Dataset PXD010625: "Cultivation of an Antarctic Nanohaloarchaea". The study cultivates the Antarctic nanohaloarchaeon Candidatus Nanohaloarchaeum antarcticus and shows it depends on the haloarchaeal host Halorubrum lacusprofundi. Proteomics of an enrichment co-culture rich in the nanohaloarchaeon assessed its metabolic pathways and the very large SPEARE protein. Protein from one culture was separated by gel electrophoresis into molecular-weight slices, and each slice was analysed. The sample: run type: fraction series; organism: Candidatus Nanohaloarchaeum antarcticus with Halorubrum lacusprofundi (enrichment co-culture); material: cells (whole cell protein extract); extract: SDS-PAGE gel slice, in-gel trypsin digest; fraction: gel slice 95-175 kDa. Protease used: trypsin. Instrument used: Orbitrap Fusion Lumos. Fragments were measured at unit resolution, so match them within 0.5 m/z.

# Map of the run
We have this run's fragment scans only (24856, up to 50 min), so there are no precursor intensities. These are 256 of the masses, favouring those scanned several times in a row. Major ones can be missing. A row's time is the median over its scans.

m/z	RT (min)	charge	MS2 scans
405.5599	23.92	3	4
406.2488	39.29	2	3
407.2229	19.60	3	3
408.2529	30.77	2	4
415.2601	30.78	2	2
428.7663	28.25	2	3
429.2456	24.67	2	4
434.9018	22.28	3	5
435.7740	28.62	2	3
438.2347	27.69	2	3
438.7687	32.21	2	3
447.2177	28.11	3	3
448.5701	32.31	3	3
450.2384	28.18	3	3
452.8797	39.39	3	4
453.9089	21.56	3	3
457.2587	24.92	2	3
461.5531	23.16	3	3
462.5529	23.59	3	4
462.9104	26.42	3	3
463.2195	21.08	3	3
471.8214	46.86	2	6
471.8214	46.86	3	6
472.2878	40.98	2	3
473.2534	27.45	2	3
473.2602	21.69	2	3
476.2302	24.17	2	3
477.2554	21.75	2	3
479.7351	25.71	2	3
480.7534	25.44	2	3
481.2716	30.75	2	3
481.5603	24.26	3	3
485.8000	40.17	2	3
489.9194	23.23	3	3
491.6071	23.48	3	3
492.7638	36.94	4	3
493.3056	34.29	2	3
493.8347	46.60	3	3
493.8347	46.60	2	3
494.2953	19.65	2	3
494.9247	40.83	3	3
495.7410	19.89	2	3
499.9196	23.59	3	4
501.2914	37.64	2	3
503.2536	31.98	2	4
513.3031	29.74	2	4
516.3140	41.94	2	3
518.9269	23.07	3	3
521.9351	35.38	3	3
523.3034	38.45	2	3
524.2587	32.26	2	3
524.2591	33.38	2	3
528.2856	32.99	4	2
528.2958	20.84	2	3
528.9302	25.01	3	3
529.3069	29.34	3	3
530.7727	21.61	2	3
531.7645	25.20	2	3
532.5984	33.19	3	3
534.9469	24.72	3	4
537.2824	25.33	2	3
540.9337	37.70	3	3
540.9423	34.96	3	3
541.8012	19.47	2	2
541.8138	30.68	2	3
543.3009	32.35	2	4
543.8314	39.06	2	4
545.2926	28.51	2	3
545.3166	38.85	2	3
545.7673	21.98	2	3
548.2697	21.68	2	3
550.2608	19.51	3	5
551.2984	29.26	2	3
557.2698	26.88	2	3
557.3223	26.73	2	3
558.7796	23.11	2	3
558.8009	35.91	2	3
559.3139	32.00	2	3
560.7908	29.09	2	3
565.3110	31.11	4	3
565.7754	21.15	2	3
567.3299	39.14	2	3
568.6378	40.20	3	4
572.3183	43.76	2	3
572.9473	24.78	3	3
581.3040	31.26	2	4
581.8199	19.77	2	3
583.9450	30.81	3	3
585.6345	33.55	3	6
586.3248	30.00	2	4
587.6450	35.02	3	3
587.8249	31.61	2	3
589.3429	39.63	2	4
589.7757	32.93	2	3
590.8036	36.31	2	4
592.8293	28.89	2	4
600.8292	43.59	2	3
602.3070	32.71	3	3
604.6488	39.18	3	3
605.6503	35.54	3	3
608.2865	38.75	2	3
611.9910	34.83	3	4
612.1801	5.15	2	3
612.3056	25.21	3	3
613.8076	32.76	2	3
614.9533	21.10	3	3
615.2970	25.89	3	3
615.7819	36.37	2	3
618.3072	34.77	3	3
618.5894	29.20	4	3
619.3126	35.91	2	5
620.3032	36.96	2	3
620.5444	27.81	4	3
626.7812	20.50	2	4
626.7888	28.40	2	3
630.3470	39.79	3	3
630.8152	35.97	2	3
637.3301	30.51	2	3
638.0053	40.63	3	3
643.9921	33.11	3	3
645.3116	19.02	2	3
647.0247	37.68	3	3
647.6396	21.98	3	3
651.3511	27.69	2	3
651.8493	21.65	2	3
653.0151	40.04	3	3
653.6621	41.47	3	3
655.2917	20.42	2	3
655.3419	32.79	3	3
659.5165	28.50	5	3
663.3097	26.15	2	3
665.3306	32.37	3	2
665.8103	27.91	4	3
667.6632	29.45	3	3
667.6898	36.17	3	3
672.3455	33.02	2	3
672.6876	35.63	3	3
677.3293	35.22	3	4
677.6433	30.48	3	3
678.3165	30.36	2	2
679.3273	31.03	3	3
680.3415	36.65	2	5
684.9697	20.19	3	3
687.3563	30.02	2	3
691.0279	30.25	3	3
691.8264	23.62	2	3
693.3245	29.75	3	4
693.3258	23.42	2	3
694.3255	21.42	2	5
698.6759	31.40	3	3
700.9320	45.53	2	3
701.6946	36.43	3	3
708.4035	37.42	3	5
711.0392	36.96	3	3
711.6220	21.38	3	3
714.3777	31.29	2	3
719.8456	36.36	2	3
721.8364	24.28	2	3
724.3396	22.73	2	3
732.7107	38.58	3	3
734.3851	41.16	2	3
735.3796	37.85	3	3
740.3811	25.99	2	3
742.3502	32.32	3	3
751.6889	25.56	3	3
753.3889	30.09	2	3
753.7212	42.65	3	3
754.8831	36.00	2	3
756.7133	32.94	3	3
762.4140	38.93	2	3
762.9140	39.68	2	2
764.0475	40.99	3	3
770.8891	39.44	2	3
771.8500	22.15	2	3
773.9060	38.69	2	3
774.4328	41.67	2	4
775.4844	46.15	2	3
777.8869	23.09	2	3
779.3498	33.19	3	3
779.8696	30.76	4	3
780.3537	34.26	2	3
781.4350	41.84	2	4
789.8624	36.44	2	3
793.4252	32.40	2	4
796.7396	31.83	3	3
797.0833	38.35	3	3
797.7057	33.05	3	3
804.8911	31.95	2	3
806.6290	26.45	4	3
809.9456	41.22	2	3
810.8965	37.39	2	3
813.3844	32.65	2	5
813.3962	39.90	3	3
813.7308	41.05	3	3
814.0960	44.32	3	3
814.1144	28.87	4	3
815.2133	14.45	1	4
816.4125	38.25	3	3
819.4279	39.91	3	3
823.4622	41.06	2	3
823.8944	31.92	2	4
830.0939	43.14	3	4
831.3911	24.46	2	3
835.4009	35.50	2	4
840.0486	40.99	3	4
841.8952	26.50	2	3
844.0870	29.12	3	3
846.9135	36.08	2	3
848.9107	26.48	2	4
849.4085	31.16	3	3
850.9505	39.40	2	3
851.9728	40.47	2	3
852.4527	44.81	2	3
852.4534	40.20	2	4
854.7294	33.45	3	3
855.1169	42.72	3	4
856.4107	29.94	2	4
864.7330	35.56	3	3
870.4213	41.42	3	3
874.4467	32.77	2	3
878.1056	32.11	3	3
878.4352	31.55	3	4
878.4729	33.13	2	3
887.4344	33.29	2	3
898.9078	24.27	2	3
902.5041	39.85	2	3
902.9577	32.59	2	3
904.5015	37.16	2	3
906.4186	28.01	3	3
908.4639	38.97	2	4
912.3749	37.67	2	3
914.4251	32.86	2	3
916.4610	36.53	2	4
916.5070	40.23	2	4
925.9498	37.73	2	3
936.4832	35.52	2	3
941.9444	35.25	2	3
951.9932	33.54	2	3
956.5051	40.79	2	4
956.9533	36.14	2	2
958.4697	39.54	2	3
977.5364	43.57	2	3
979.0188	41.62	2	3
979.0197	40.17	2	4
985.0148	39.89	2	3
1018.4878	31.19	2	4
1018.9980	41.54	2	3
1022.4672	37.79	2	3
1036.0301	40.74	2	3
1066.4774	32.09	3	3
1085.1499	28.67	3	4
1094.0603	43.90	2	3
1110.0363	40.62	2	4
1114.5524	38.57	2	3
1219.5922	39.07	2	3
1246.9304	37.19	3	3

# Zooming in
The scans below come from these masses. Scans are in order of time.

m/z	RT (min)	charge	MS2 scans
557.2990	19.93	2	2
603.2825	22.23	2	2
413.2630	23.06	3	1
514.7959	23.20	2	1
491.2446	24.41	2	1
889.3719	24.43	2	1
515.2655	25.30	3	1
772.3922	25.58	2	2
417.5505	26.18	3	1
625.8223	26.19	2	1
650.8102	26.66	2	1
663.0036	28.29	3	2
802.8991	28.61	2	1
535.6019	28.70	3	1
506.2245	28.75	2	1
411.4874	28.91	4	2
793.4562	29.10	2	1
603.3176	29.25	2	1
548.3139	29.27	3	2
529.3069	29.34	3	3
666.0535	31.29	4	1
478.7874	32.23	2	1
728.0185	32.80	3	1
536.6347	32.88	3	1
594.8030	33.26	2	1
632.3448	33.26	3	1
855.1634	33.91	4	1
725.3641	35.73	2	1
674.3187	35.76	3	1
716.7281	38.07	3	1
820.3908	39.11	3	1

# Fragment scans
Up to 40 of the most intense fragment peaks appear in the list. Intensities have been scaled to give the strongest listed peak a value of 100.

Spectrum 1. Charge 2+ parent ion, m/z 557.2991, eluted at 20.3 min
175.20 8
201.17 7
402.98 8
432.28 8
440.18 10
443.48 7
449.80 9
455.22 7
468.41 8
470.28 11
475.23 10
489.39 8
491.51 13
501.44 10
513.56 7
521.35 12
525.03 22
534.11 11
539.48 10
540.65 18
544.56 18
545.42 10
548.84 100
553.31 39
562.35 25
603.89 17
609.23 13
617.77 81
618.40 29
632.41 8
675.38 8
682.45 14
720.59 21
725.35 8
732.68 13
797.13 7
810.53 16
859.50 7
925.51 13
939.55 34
Annotated peaks:
y_1: 175.20
b_8^2: 470.28
y_5: 545.42
y_6 or b_5: 682.45
y_7 or b_7: 810.53
b_8: 939.55
Call: FRQHLAGER (low)

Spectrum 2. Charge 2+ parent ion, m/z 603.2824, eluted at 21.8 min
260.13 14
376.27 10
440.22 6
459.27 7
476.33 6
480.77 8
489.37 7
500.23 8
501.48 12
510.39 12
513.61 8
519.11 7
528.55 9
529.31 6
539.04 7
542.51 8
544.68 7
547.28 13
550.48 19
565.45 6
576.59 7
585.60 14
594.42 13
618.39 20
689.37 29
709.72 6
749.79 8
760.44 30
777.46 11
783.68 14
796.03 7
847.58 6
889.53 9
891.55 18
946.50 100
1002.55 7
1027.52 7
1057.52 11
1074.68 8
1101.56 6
Annotated peaks:
b_2: 260.13
y_4-NH3: 459.27
y_4: 476.33
a_5: 489.37
b_5-NH3: 500.23
y_5: 547.28
precursor-H2O^2: 594.42
y_6: 618.39
y_7: 689.37
y_8: 760.44
y_9: 889.53
y_10: 946.50
y_11-NH3: 1057.52
y_11: 1074.68
Call: MQGEAAAATAER (very high)

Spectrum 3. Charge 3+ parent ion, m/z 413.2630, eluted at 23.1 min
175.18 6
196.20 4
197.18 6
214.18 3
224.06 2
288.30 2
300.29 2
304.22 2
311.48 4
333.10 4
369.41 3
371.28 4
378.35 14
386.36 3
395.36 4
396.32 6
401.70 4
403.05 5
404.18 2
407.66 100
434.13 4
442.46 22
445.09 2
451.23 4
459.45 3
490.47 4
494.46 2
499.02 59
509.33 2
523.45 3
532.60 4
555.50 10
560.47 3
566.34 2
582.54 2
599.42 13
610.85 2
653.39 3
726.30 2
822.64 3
Annotated peaks:
y_1: 175.18
y_5^2: 300.29
y_2: 304.22
y_6^2: 378.35
precursor-H2O^3: 407.66
y_7^2: 442.46
y_8^2: 499.02
b_9^2: 532.60
y_9^2: 555.50
y_5: 599.42
Call: QILKRPVVER (very high)

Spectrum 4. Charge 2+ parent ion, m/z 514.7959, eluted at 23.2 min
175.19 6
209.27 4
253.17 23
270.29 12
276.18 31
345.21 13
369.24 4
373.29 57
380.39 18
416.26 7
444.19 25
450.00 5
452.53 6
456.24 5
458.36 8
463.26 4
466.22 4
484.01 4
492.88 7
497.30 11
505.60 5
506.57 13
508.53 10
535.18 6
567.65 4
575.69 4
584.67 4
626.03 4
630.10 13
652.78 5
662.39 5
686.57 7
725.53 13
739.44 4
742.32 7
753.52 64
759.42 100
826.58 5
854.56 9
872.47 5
Annotated peaks:
y_1: 175.19
b_2-NH3: 253.17
b_2: 270.29
y_2: 276.18
y_7^2: 380.39
y_8^2: 458.36
y_6: 662.39
a_7: 725.53
b_7: 753.52
y_7: 759.42
a_8: 826.58
b_8: 854.56
Call: LRPSLGETR (very high)

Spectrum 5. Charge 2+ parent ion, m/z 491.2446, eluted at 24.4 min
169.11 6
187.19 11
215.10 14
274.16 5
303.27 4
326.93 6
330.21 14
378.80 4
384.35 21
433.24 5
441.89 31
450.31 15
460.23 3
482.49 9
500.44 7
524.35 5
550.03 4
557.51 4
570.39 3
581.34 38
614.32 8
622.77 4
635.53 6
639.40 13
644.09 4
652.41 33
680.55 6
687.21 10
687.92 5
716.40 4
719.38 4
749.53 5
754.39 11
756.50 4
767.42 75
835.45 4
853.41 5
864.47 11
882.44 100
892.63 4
Annotated peaks:
a_2: 187.19
b_2: 215.10
y_2: 303.27
y_5^2: 326.93
b_3: 330.21
y_6^2: 384.35
y_3-NH3: 433.24
y_7^2: 441.89
y_3: 450.31
precursor-H2O^2: 482.49
y_4: 581.34
y_5: 652.41
y_6-H2O: 749.53
y_6: 767.42
b_7: 835.45
y_7-H2O: 864.47
y_7: 882.44
Call: VDDAMFRK (very high)

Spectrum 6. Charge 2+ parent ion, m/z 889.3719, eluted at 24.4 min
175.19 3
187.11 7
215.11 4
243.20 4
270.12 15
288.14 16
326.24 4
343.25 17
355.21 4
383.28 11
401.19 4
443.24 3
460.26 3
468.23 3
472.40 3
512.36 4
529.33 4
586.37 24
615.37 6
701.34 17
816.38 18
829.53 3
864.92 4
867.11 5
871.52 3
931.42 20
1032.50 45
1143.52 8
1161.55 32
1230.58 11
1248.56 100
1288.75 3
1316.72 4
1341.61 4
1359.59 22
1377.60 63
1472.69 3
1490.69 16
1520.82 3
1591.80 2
Annotated peaks:
y_1: 175.19
b_2: 187.11
b_3-H2O: 270.12
b_3: 288.14
y_3-NH3: 326.24
y_3: 343.25
b_4-H2O: 383.28
b_4: 401.19
y_4: 472.40
y_5: 529.33
y_6: 586.37
y_7: 701.34
y_8: 816.38
b_8-H2O: 829.53
y_9: 931.42
y_10: 1032.50
y_11-H2O: 1143.52
y_11: 1161.55
y_12-H2O: 1230.58
y_12: 1248.56
y_13-H2O: 1359.59
y_13: 1377.60
y_14-H2O: 1472.69
y_14: 1490.69
y_15: 1591.80
Call: DATLESETDDDGGEPAR (very high)

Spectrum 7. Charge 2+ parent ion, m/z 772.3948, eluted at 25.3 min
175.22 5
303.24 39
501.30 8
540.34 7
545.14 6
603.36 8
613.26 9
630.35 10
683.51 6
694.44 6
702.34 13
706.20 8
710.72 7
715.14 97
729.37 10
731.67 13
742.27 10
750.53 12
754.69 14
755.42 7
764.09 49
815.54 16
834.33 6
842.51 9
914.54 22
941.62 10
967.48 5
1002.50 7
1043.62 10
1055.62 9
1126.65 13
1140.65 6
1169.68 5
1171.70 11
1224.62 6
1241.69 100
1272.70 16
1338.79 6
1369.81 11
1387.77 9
Annotated peaks:
y_1: 175.22
y_3: 303.24
b_4: 501.30
y_6: 603.36
b_5-NH3: 613.26
b_5: 630.35
y_7: 702.34
y_13^2: 715.14
b_6: 729.37
y_8: 815.54
b_7: 842.51
y_9: 914.54
b_8: 941.62
y_10: 1043.62
b_9: 1055.62
b_10: 1126.65
y_11: 1171.70
b_11-NH3: 1224.62
b_11: 1241.69
y_12: 1272.70
b_13: 1369.81
Call: DRTQEVIVNADAGR (very high)

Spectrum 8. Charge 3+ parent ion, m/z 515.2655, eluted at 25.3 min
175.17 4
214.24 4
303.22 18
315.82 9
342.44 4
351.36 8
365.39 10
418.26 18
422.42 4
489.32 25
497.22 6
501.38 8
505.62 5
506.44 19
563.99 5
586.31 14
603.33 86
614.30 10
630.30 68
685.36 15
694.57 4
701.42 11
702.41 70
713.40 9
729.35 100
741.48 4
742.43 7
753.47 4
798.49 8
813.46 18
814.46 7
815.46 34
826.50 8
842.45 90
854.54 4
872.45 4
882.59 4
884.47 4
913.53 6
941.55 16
Same neutral mass as scan 7, in a different charge state and at about the same time. Shared peaks include scan 7's b_6, b_7, b_8, y_1, y_3, y_6, y_7 and y_8.
Annotated peaks:
y_1: 175.17
y_2-H2O: 214.24
y_3: 303.22
b_5^2: 315.82
b_6^2: 365.39
y_4: 418.26
y_5: 489.32
b_4: 501.38
b_10^2: 563.99
y_11^2 or y_6-NH3: 586.31
y_6: 603.33
b_5: 630.30
b_13^2 or y_7-NH3: 685.36
a_6: 701.42
y_7: 702.41
b_6: 729.35
y_8-NH3: 798.49
y_8: 815.46
b_7: 842.45
b_8: 941.55
Call: DRTQEVIVNADAGR (very high)

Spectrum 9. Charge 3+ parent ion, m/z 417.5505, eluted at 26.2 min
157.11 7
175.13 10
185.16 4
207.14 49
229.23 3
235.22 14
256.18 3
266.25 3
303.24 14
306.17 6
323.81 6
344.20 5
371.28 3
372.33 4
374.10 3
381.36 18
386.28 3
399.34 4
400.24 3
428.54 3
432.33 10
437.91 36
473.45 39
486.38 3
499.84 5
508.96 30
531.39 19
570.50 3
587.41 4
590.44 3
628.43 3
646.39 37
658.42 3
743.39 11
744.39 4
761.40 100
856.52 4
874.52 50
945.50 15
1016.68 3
Annotated peaks:
y_1-H2O: 157.11
y_1: 175.13
a_2: 207.14
b_2: 235.22
y_4^2: 266.25
y_2: 303.24
b_3: 306.17
y_5^2: 323.81
y_6-H2O^2: 372.33
y_6^2: 381.36
y_3: 432.33
y_7^2: 437.91
y_8^2: 473.45
y_9-H2O^2: 499.84
y_9^2: 508.96
y_4: 531.39
y_10^2: 590.44
y_5-H2O: 628.43
y_5: 646.39
y_6-H2O: 743.39
y_6: 761.40
y_7-H2O: 856.52
y_7: 874.52
y_8: 945.50
y_9: 1016.68
Call: AYAALDDVEKR (very high)

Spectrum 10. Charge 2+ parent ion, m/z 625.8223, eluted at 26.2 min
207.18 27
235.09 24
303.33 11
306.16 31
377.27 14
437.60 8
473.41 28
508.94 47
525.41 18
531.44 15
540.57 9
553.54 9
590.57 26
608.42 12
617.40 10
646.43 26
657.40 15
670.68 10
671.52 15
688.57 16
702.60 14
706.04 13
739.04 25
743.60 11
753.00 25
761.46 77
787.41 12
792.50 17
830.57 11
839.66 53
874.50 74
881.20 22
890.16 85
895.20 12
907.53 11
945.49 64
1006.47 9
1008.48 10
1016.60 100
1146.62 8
The same neutral mass as scan 9, at another charge and at about the same time. Shared peaks include scan 9's y_5, y_6, y_7, y_8, y_8^2, y_9, y_9^2 and y_10^2.
Annotated peaks:
a_2: 207.18
b_2: 235.09
y_2: 303.33
b_3: 306.16
b_4: 377.27
y_8^2: 473.41
y_9^2: 508.94
y_4: 531.44
y_10^2: 590.57
y_5: 646.43
y_6: 761.46
y_7: 874.50
y_8: 945.49
y_9: 1016.60
Call: AYAALDDVEKR (very high)

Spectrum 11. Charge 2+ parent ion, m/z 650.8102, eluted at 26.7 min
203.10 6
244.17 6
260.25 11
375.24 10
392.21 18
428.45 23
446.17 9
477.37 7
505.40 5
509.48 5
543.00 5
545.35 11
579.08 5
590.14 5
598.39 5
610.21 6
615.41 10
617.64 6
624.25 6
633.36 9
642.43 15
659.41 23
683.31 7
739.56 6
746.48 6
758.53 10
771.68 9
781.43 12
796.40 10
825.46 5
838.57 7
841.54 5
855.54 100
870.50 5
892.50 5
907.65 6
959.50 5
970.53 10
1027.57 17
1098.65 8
Annotated peaks:
b_2: 203.10
y_3: 375.24
y_8^2: 428.45
b_5: 446.17
y_10-H2O^2: 505.40
y_5: 545.35
y_12-H2O^2: 598.39
b_7-H2O: 624.25
y_6: 659.41
y_7: 758.53
b_9-NH3: 796.40
y_8-NH3: 838.57
y_8: 855.54
y_9: 970.53
y_10: 1027.57
y_11: 1098.65
Call: SDAGDPVNGLEAR (very high)

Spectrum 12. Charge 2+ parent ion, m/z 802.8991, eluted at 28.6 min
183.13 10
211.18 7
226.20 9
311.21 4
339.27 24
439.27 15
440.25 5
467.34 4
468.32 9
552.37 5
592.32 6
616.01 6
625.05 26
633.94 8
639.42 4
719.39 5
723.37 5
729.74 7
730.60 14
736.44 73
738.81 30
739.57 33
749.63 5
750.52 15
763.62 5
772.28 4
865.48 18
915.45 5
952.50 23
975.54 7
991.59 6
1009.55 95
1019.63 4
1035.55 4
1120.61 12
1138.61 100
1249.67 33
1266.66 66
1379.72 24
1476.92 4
Annotated peaks:
b_3: 226.20
a_4: 311.21
b_4: 339.27
y_3: 439.27
y_3 iso1: 440.25
b_5: 467.34
y_4: 552.37
y_11-H2O^2: 625.05
y_11^2: 633.94
y_5: 639.42
y_6-NH3: 719.39
b_8-NH3: 723.37
y_6: 736.44
y_13^2: 738.81
y_7: 865.48
y_8: 952.50
y_9-H2O: 991.59
y_9: 1009.55
b_11-H2O: 1035.55
y_10-H2O: 1120.61
y_10: 1138.61
b_13-H2O: 1249.67
y_11: 1266.66
y_12: 1379.72
y_13: 1476.92
Call: GAPLQEGSEPSITYR (very high)

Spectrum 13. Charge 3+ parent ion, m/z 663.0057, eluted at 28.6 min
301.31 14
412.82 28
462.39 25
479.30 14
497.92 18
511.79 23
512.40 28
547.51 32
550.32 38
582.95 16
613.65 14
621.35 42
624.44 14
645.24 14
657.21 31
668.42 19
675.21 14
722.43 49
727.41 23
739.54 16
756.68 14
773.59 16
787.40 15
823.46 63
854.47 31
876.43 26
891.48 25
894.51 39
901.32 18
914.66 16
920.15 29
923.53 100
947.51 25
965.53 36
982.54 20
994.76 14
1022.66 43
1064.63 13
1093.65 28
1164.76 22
Annotated peaks:
y_3-H2O: 301.31
b_8^2: 412.82
b_9^2: 462.39
y_4: 479.30
b_10^2: 511.79
b_11^2: 547.51
y_5: 550.32
y_6: 621.35
b_13-H2O^2: 624.44
precursor-H2O^3: 657.21
y_7: 722.43
b_7: 727.41
y_8: 823.46
b_18-H2O^2: 854.47
y_9-H2O: 876.43
y_9: 894.51
b_9: 923.53
y_10-H2O: 947.51
y_10: 965.53
b_10: 1022.66
y_11: 1064.63
b_11: 1093.65
b_12: 1164.76
Call: AAELRDAPVVAATTAAC(cam)GSR (very high)

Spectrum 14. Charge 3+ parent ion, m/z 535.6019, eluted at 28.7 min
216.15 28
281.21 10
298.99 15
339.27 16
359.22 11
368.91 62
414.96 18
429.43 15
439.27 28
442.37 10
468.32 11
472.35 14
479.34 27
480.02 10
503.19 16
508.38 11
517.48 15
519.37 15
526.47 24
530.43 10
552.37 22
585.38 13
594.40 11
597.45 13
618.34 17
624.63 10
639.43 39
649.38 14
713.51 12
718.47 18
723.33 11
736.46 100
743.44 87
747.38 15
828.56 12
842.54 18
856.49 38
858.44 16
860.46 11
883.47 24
Same neutral mass as scan 12, in a different charge state and at about the same time. Recurring here: that scan's b_4, y_3, y_4, y_5 and y_6.
Annotated peaks:
b_4: 339.27
y_6^2: 368.91
y_3: 439.27
y_4: 552.37
y_5: 639.43
y_6-H2O: 718.47
y_6: 736.46
Call: GAPLQEGSEPSITYR (high)

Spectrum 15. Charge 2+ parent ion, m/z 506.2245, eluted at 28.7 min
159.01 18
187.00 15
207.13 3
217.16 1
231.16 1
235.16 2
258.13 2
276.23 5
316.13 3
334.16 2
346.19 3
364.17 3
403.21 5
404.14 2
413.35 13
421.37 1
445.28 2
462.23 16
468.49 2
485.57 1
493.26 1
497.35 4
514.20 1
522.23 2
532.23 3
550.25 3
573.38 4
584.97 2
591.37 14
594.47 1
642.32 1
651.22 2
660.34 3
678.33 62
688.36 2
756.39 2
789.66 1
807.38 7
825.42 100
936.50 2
Annotated peaks:
b_2: 187.00
y_2-H2O: 258.13
y_2: 276.23
b_3-H2O: 316.13
b_3: 334.16
b_4-H2O: 403.21
y_6^2: 413.35
y_3: 462.23
precursor-H2O^2: 497.35
b_5-H2O: 532.23
b_5: 550.25
y_4-H2O: 573.38
y_4: 591.37
y_5-H2O: 660.34
y_5: 678.33
y_6-H2O: 807.38
y_6: 825.42
y_7-H2O: 936.50
Call: GEFSEWEK (very high)

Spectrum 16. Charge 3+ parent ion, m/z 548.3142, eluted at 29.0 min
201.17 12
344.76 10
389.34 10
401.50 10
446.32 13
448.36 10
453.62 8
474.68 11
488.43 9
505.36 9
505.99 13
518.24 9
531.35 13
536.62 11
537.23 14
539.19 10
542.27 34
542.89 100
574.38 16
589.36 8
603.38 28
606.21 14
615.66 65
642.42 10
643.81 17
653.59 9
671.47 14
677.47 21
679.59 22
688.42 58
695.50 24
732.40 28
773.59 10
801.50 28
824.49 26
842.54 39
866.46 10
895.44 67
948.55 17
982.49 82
Annotated peaks:
y_5^2: 344.76
y_6^2: 401.50
y_3: 446.32
y_11^3: 453.62
y_7^2: 474.68
y_13^3: 505.36
y_8^2: 531.35
precursor-H2O^3: 542.27
y_4: 574.38
y_10^2: 615.66
b_7-H2O: 677.47
y_11^2: 679.59
y_5: 688.42
b_7: 695.50
y_6: 801.50
b_8-H2O: 824.49
b_8: 842.54
y_7: 948.55
Call: EGVKPALFINKVD(cam)R (moderate); alternatively EGVKPALFINK(cam)VDR (very low)
The site of the modification is ambiguous.

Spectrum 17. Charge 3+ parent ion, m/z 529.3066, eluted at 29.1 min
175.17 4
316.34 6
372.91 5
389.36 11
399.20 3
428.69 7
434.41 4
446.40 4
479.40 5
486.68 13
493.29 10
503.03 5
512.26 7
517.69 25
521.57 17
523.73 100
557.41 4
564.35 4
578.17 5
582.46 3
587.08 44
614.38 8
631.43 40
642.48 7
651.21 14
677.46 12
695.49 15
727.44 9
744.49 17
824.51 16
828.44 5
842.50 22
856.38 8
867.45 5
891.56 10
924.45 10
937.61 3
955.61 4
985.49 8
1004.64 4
Annotated peaks:
y_1: 175.17
y_5^2: 316.34
y_6^2: 372.91
y_3: 389.36
y_7^2: 446.40
y_13^3: 486.68
b_5-H2O: 493.29
y_8^2: 503.03
precursor-H2O^3: 523.73
b_6-H2O: 564.35
b_6: 582.46
y_10^2: 587.08
y_5-NH3: 614.38
y_5: 631.43
y_11^2: 651.21
b_7-H2O: 677.46
b_7: 695.49
y_6-NH3: 727.44
y_6: 744.49
b_8-H2O: 824.51
b_8: 842.50
y_7: 891.56
b_9-H2O: 937.61
b_9: 955.61
y_8: 1004.64
Call: EGVKPALFINKVDR (very high)

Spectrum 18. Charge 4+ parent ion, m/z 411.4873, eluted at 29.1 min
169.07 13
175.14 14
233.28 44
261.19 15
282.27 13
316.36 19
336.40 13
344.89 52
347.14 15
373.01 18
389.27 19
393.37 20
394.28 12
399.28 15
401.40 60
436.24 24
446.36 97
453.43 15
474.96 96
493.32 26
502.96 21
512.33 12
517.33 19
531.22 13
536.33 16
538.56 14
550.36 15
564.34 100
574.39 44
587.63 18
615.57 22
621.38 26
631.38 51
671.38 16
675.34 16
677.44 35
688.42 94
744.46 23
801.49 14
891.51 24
Compared with scan 17, this peptide measures about 57.02 Da heavier. Shared peaks include that scan's y_1. Moved by the same mass, divided by the ion's charge: scan 17's y_3 to 446.36, y_5 to 688.42, y_5^2 to 344.89, y_6 to 801.49, y_6^2 to 401.40.
Annotated peaks:
b_2-H2O: 169.07
y_1: 175.14
y_5^2: 344.89
y_2: 347.14
y_6^2: 401.40
y_3: 446.36
y_11^3: 453.43
y_7^2: 474.96
b_5-H2O: 493.32
y_8^2: 531.22
b_6-H2O: 564.34
y_4: 574.39
y_10^2: 615.57
y_5-NH3: 671.38
y_5: 688.42
y_6: 801.49
Call: EGVKPALFINKVD(cam)R (moderate)

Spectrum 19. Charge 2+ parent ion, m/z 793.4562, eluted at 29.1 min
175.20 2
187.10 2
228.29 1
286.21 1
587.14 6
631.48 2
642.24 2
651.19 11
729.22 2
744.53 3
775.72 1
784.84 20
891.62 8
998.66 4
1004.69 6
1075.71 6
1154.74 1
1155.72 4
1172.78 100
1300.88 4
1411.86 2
The same neutral mass as scan 17, at another charge and at about the same time. Shared peaks include scan 17's y_1, y_5, y_6, y_7, y_8, y_10^2 and y_11^2.
Annotated peaks:
y_1: 175.20
b_2: 187.10
b_3: 286.21
y_10^2: 587.14
y_5: 631.48
y_11^2: 651.19
y_13^2: 729.22
y_6: 744.53
precursor-H2O^2: 784.84
y_7: 891.62
y_8: 1004.69
y_9: 1075.71
y_10-H2O: 1154.74
y_10-NH3: 1155.72
y_10: 1172.78
y_11: 1300.88
b_13: 1411.86
Call: EGVKPALFINKVDR (very high)

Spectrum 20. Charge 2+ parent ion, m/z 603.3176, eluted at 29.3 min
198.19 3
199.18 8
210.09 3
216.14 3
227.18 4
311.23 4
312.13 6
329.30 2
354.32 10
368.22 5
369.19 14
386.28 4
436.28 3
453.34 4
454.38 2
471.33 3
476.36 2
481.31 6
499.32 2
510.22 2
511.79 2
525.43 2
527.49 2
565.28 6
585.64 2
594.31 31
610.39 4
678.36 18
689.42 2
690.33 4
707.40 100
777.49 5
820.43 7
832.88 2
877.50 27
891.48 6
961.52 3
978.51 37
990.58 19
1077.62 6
Annotated peaks:
b_2-H2O: 198.19
b_2-NH3: 199.18
b_2: 216.14
b_3-H2O: 311.23
b_3-NH3: 312.13
b_3: 329.30
y_6^2: 354.32
b_4-H2O: 368.22
b_4-NH3: 369.19
b_4: 386.28
a_5: 471.33
b_5-H2O: 481.31
b_5: 499.32
precursor-H2O^2: 594.31
y_5: 610.39
y_6-H2O: 689.42
y_6-NH3: 690.33
y_6: 707.40
y_7: 820.43
y_8: 877.50
y_9: 990.58
y_10: 1077.62
Call: QSLGLPSANYR (very high)

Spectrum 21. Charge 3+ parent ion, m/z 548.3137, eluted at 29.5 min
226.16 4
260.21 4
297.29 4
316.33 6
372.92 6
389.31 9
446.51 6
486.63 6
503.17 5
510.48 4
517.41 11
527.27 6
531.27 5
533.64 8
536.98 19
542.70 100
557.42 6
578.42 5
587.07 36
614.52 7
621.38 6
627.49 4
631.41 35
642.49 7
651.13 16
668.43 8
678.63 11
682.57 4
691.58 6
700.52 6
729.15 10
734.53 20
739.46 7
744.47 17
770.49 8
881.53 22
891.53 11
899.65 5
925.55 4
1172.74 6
Annotated peaks:
b_2-H2O: 226.16
y_5^2: 316.33
y_6^2: 372.92
y_3: 389.31
y_7^2: 446.51
y_4: 517.41
precursor-H2O^3: 542.70
y_10^2: 587.07
b_6-H2O: 621.38
y_5: 631.41
y_11^2: 651.13
b_12-H2O^2: 668.43
y_12-H2O^2: 691.58
y_12^2: 700.52
y_13^2: 729.15
y_6: 744.47
b_8-H2O: 881.53
y_7: 891.53
b_8: 899.65
y_10: 1172.74
Call: E(cam)GVKPALFINKVDR (low); alternatively (cam)-EGVKPALFINKVDR (low)
The site of the modification is ambiguous.

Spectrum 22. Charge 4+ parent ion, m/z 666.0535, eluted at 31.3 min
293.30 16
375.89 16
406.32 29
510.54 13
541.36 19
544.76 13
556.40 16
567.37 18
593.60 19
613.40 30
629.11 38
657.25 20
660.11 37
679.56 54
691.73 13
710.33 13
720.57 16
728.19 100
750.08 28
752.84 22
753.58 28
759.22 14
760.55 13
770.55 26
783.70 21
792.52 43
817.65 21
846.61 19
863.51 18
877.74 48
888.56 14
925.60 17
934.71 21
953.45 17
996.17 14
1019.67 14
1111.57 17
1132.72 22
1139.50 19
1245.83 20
Annotated peaks: none
Call: no peptide assigned

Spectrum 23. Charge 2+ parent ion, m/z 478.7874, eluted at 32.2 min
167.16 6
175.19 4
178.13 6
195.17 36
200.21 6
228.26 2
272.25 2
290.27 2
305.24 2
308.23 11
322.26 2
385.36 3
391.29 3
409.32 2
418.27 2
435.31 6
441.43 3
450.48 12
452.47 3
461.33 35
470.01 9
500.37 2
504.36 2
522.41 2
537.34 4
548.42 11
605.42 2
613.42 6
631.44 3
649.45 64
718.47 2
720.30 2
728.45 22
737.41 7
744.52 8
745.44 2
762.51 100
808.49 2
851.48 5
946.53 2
Annotated peaks:
a_2: 167.16
y_1: 175.19
b_2-NH3: 178.13
b_2: 195.17
b_3-H2O: 290.27
y_2-NH3: 305.24
b_3: 308.23
y_2: 322.26
b_4-H2O: 391.29
b_4: 409.32
y_3-NH3: 418.27
y_3: 435.31
y_7^2: 450.48
precursor-H2O^2: 470.01
b_5-H2O: 504.36
b_5: 522.41
y_4: 548.42
y_5-H2O: 631.44
y_5: 649.45
y_6-H2O: 744.52
y_6: 762.51
Call: GHLTLLFR (very high)

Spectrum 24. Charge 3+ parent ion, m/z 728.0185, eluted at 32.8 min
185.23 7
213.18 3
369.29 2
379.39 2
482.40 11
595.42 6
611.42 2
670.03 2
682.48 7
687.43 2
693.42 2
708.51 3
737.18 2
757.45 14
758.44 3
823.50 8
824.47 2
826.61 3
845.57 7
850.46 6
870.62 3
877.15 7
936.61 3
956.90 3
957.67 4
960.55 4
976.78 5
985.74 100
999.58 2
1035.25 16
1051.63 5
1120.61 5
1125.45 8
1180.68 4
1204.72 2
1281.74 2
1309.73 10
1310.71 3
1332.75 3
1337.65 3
Annotated peaks:
a_2: 185.23
b_2: 213.18
y_4: 482.40
y_5: 595.42
y_6: 682.48
b_6: 687.43
y_13^2: 826.61
y_7: 845.57
b_7: 850.46
y_14^2: 877.15
y_15^2: 956.90
y_8: 960.55
y_16^2: 985.74
y_17^2: 1035.25
y_9: 1120.61
y_11: 1332.75
b_11: 1337.65
Call: LVGC(cam)TRYPDC(cam)DYSLPLPR (very high)

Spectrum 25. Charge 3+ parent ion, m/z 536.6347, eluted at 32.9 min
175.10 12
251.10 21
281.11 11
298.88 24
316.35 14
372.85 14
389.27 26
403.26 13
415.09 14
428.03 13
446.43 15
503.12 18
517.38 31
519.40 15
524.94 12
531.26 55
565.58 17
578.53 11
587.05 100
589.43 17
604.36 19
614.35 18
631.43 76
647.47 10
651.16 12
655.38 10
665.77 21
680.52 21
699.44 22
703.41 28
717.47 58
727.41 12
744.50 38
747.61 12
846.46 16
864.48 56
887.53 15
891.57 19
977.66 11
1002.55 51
Compared with scan 17, this peptide measures about 21.98 Da heavier. The peaks in common include that scan's y_5, y_5^2, y_6, y_6^2, y_7, y_7^2, y_8^2 and y_10^2. Shifted by that mass: that scan's b_6 to 604.36, b_8 to 864.48, b_9 to 977.66.
Annotated peaks:
y_1: 175.10
y_5^2: 316.35
y_6^2: 372.85
y_3: 389.27
y_7^2: 446.43
y_8^2: 503.12
y_4: 517.38
y_10^2: 587.05
b_6: 604.36
y_5-NH3: 614.35
y_5: 631.43
y_11^2 or b_12-H2O^2: 651.16
b_7-H2O: 699.44
b_7 or b_13^2: 717.47
y_6: 744.50
b_8-H2O: 846.46
b_8: 864.48
y_7: 891.57
b_9: 977.66
Call: EGVKPALFINKVDR + a sodium ion in place of a proton (+21.982 Da) (site open) (high)

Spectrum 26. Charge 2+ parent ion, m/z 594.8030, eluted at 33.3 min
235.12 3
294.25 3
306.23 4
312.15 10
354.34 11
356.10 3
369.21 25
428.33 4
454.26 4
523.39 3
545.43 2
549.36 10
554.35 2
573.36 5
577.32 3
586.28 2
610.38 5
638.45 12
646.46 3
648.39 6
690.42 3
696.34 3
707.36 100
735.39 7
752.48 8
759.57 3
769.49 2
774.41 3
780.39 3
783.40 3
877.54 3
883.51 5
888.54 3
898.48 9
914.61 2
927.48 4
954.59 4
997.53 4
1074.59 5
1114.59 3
Relative to scan 20, the neutral mass is about 17.03 Da lighter. The peaks in common include scan 20's y_5, y_6, y_6^2 and y_8. Moved by the same mass: scan 20's b_3 to 312.15, b_4 to 369.21.
Annotated peaks:
b_3-H2O: 294.25
b_3: 312.15
y_6^2: 354.34
b_4: 369.21
a_5: 454.26
y_4: 523.39
y_5: 610.38
a_7: 638.45
b_7-H2O: 648.39
y_6-NH3: 690.42
y_6: 707.36
y_8: 877.54
b_10-NH3: 997.53
Call: (pyro)-QSLGLPSANYR (very high)

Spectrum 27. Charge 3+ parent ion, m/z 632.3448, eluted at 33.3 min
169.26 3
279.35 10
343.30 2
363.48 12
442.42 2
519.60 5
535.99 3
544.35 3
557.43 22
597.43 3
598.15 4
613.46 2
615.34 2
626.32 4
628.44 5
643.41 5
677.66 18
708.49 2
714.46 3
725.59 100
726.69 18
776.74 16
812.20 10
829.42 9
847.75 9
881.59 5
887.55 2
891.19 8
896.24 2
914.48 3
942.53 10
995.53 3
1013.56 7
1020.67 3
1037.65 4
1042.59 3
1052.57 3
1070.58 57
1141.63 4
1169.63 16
Annotated peaks:
y_5^2: 279.35
y_3-H2O: 343.30
y_7^2: 363.48
y_4-H2O: 442.42
b_11^2: 535.99
b_5: 544.35
y_5: 557.43
a_6: 615.34
y_6: 628.44
b_6: 643.41
y_7-NH3: 708.49
b_7: 714.46
y_7: 725.59
y_7 iso1: 726.69
b_8: 829.42
y_9: 881.59
b_9: 942.53
b_10-H2O: 995.53
b_10: 1013.56
b_11-H2O: 1052.57
b_11: 1070.58
b_12: 1169.63
Call: SYGVHVADLAGVPAPVVSR selected as M+1 (very high)

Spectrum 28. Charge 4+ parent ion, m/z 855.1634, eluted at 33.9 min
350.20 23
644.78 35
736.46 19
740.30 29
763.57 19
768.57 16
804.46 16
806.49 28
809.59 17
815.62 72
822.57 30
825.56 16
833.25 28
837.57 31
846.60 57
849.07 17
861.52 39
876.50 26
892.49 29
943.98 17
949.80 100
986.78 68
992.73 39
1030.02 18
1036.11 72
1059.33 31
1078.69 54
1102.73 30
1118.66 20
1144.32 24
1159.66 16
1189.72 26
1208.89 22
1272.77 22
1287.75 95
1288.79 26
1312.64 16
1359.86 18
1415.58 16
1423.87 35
Annotated peaks: none
Call: none found

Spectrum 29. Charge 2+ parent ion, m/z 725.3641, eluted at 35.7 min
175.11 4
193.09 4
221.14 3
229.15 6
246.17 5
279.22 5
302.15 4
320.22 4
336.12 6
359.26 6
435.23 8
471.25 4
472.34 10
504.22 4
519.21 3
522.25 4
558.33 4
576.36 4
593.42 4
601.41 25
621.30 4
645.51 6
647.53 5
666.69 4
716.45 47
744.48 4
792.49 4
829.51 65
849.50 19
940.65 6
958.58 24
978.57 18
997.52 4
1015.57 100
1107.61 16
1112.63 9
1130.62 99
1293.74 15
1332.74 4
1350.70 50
Annotated peaks:
y_1: 175.11
y_2-NH3: 229.15
y_2: 246.17
b_3-H2O: 302.15
b_3: 320.22
y_3: 359.26
b_4: 435.23
y_4: 472.34
y_5: 601.41
b_6: 621.30
y_11^2: 647.53
y_7: 829.51
b_8: 849.50
y_8-H2O: 940.65
y_8: 958.58
b_9: 978.57
y_9-H2O: 997.52
y_9: 1015.57
y_10-H2O: 1112.63
y_10: 1130.62
y_11: 1293.74
y_12-H2O: 1332.74
y_12: 1350.70
Call: VGYDGELDELIAR (very high)

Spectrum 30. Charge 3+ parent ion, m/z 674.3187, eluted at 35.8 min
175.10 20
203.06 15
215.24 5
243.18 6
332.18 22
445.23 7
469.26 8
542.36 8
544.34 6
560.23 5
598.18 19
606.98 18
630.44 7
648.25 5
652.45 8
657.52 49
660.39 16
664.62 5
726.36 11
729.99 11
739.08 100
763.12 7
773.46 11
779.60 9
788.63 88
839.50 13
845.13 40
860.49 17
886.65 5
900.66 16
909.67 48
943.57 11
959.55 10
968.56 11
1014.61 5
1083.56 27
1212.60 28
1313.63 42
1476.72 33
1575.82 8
Annotated peaks:
y_1 or a_2: 175.10
b_2: 203.06
b_3: 332.18
b_4: 445.23
y_3: 469.26
y_8^2: 542.36
b_5: 544.34
y_9^2 or y_14^3: 606.98
y_10^2: 657.52
y_5: 726.36
y_11-H2O^2: 729.99
y_11^2: 739.08
y_12-H2O^2: 779.60
y_12^2: 788.63
y_6: 839.50
y_13^2: 845.13
y_14-H2O^2: 900.66
y_14^2: 909.67
y_7: 968.56
y_8: 1083.56
y_9: 1212.60
y_10: 1313.63
y_11: 1476.72
y_12: 1575.82
Call: AMEIVYTEDELKEYMR selected as M+1 (very high)

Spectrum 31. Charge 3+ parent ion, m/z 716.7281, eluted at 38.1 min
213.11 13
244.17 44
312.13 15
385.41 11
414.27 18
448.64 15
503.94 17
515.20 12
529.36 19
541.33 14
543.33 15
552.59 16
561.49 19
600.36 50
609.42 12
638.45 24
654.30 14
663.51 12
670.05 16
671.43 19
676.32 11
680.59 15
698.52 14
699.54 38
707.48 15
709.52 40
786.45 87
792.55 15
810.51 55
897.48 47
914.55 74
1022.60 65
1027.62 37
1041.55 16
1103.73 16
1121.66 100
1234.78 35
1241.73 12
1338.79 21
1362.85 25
Annotated peaks:
y_2: 244.17
y_4: 414.27
y_5: 529.36
b_11-H2O^2: 552.59
b_11^2: 561.49
y_6: 600.36
b_6: 638.45
y_12^2: 670.05
b_7: 709.52
y_7: 786.45
b_8-H2O: 792.55
b_8 or b_15^2: 810.51
y_8-NH3: 897.48
y_8: 914.55
b_10: 1022.60
y_9: 1027.62
b_11-H2O: 1103.73
b_11: 1121.66
b_12: 1234.78
y_11: 1241.73
y_12: 1338.79
b_13: 1362.85
Call: KEIGPIATPDVIQWADGLPK (very high)

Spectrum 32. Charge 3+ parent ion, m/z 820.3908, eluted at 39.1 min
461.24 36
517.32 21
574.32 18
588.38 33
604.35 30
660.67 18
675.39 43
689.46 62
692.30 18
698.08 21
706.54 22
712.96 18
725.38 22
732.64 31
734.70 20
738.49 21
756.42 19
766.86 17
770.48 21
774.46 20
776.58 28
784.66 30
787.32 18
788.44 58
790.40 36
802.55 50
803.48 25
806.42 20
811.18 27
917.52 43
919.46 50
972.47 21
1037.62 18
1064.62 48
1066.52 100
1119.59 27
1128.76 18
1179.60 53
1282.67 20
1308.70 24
Annotated peaks:
y_5: 517.32
y_6: 588.38
y_7: 689.46
b_7: 692.30
y_8-H2O: 770.48
b_8-H2O: 787.32
y_8: 788.44
y_9: 917.52
a_10: 919.46
y_10: 1064.62
b_12: 1119.59
y_23^2: 1179.60
b_13: 1282.67
Call: TSETGDTIAAGDYLFEVTAVDGAR (high)

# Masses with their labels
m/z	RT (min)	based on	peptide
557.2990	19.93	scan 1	FRQHLAGER (uncertain)
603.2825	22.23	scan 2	MQGEAAAATAER
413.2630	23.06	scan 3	QILKRPVVER
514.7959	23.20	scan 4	LRPSLGETR
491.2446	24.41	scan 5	VDDAMFRK
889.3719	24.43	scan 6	DATLESETDDDGGEPAR
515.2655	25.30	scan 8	DRTQEVIVNADAGR
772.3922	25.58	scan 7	DRTQEVIVNADAGR
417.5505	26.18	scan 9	AYAALDDVEKR
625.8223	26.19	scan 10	AYAALDDVEKR
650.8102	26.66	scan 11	SDAGDPVNGLEAR
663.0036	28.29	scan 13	AAELRDAPVVAATTAAC(cam)GSR
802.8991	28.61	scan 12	GAPLQEGSEPSITYR
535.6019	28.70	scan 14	GAPLQEGSEPSITYR
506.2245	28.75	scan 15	GEFSEWEK
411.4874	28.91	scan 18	EGVKPALFINKVD(cam)R (uncertain)
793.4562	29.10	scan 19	EGVKPALFINKVDR
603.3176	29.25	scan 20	QSLGLPSANYR
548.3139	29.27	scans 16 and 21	EGVKPALFINKVD(cam)R (uncertain)
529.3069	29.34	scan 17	EGVKPALFINKVDR
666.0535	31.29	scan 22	no label
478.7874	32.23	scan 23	GHLTLLFR
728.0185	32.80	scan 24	LVGC(cam)TRYPDC(cam)DYSLPLPR
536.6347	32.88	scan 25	EGVKPALFINKVDR plus a sodium ion in place of a proton (+21.982 Da), site not determined
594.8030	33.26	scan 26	(pyro)-QSLGLPSANYR
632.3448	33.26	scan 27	SYGVHVADLAGVPAPVVSR selected as M+1
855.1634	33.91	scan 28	no label
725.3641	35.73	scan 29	VGYDGELDELIAR
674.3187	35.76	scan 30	AMEIVYTEDELKEYMR selected as M+1
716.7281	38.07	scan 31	KEIGPIATPDVIQWADGLPK
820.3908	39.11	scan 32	TSETGDTIAAGDYLFEVTAVDGAR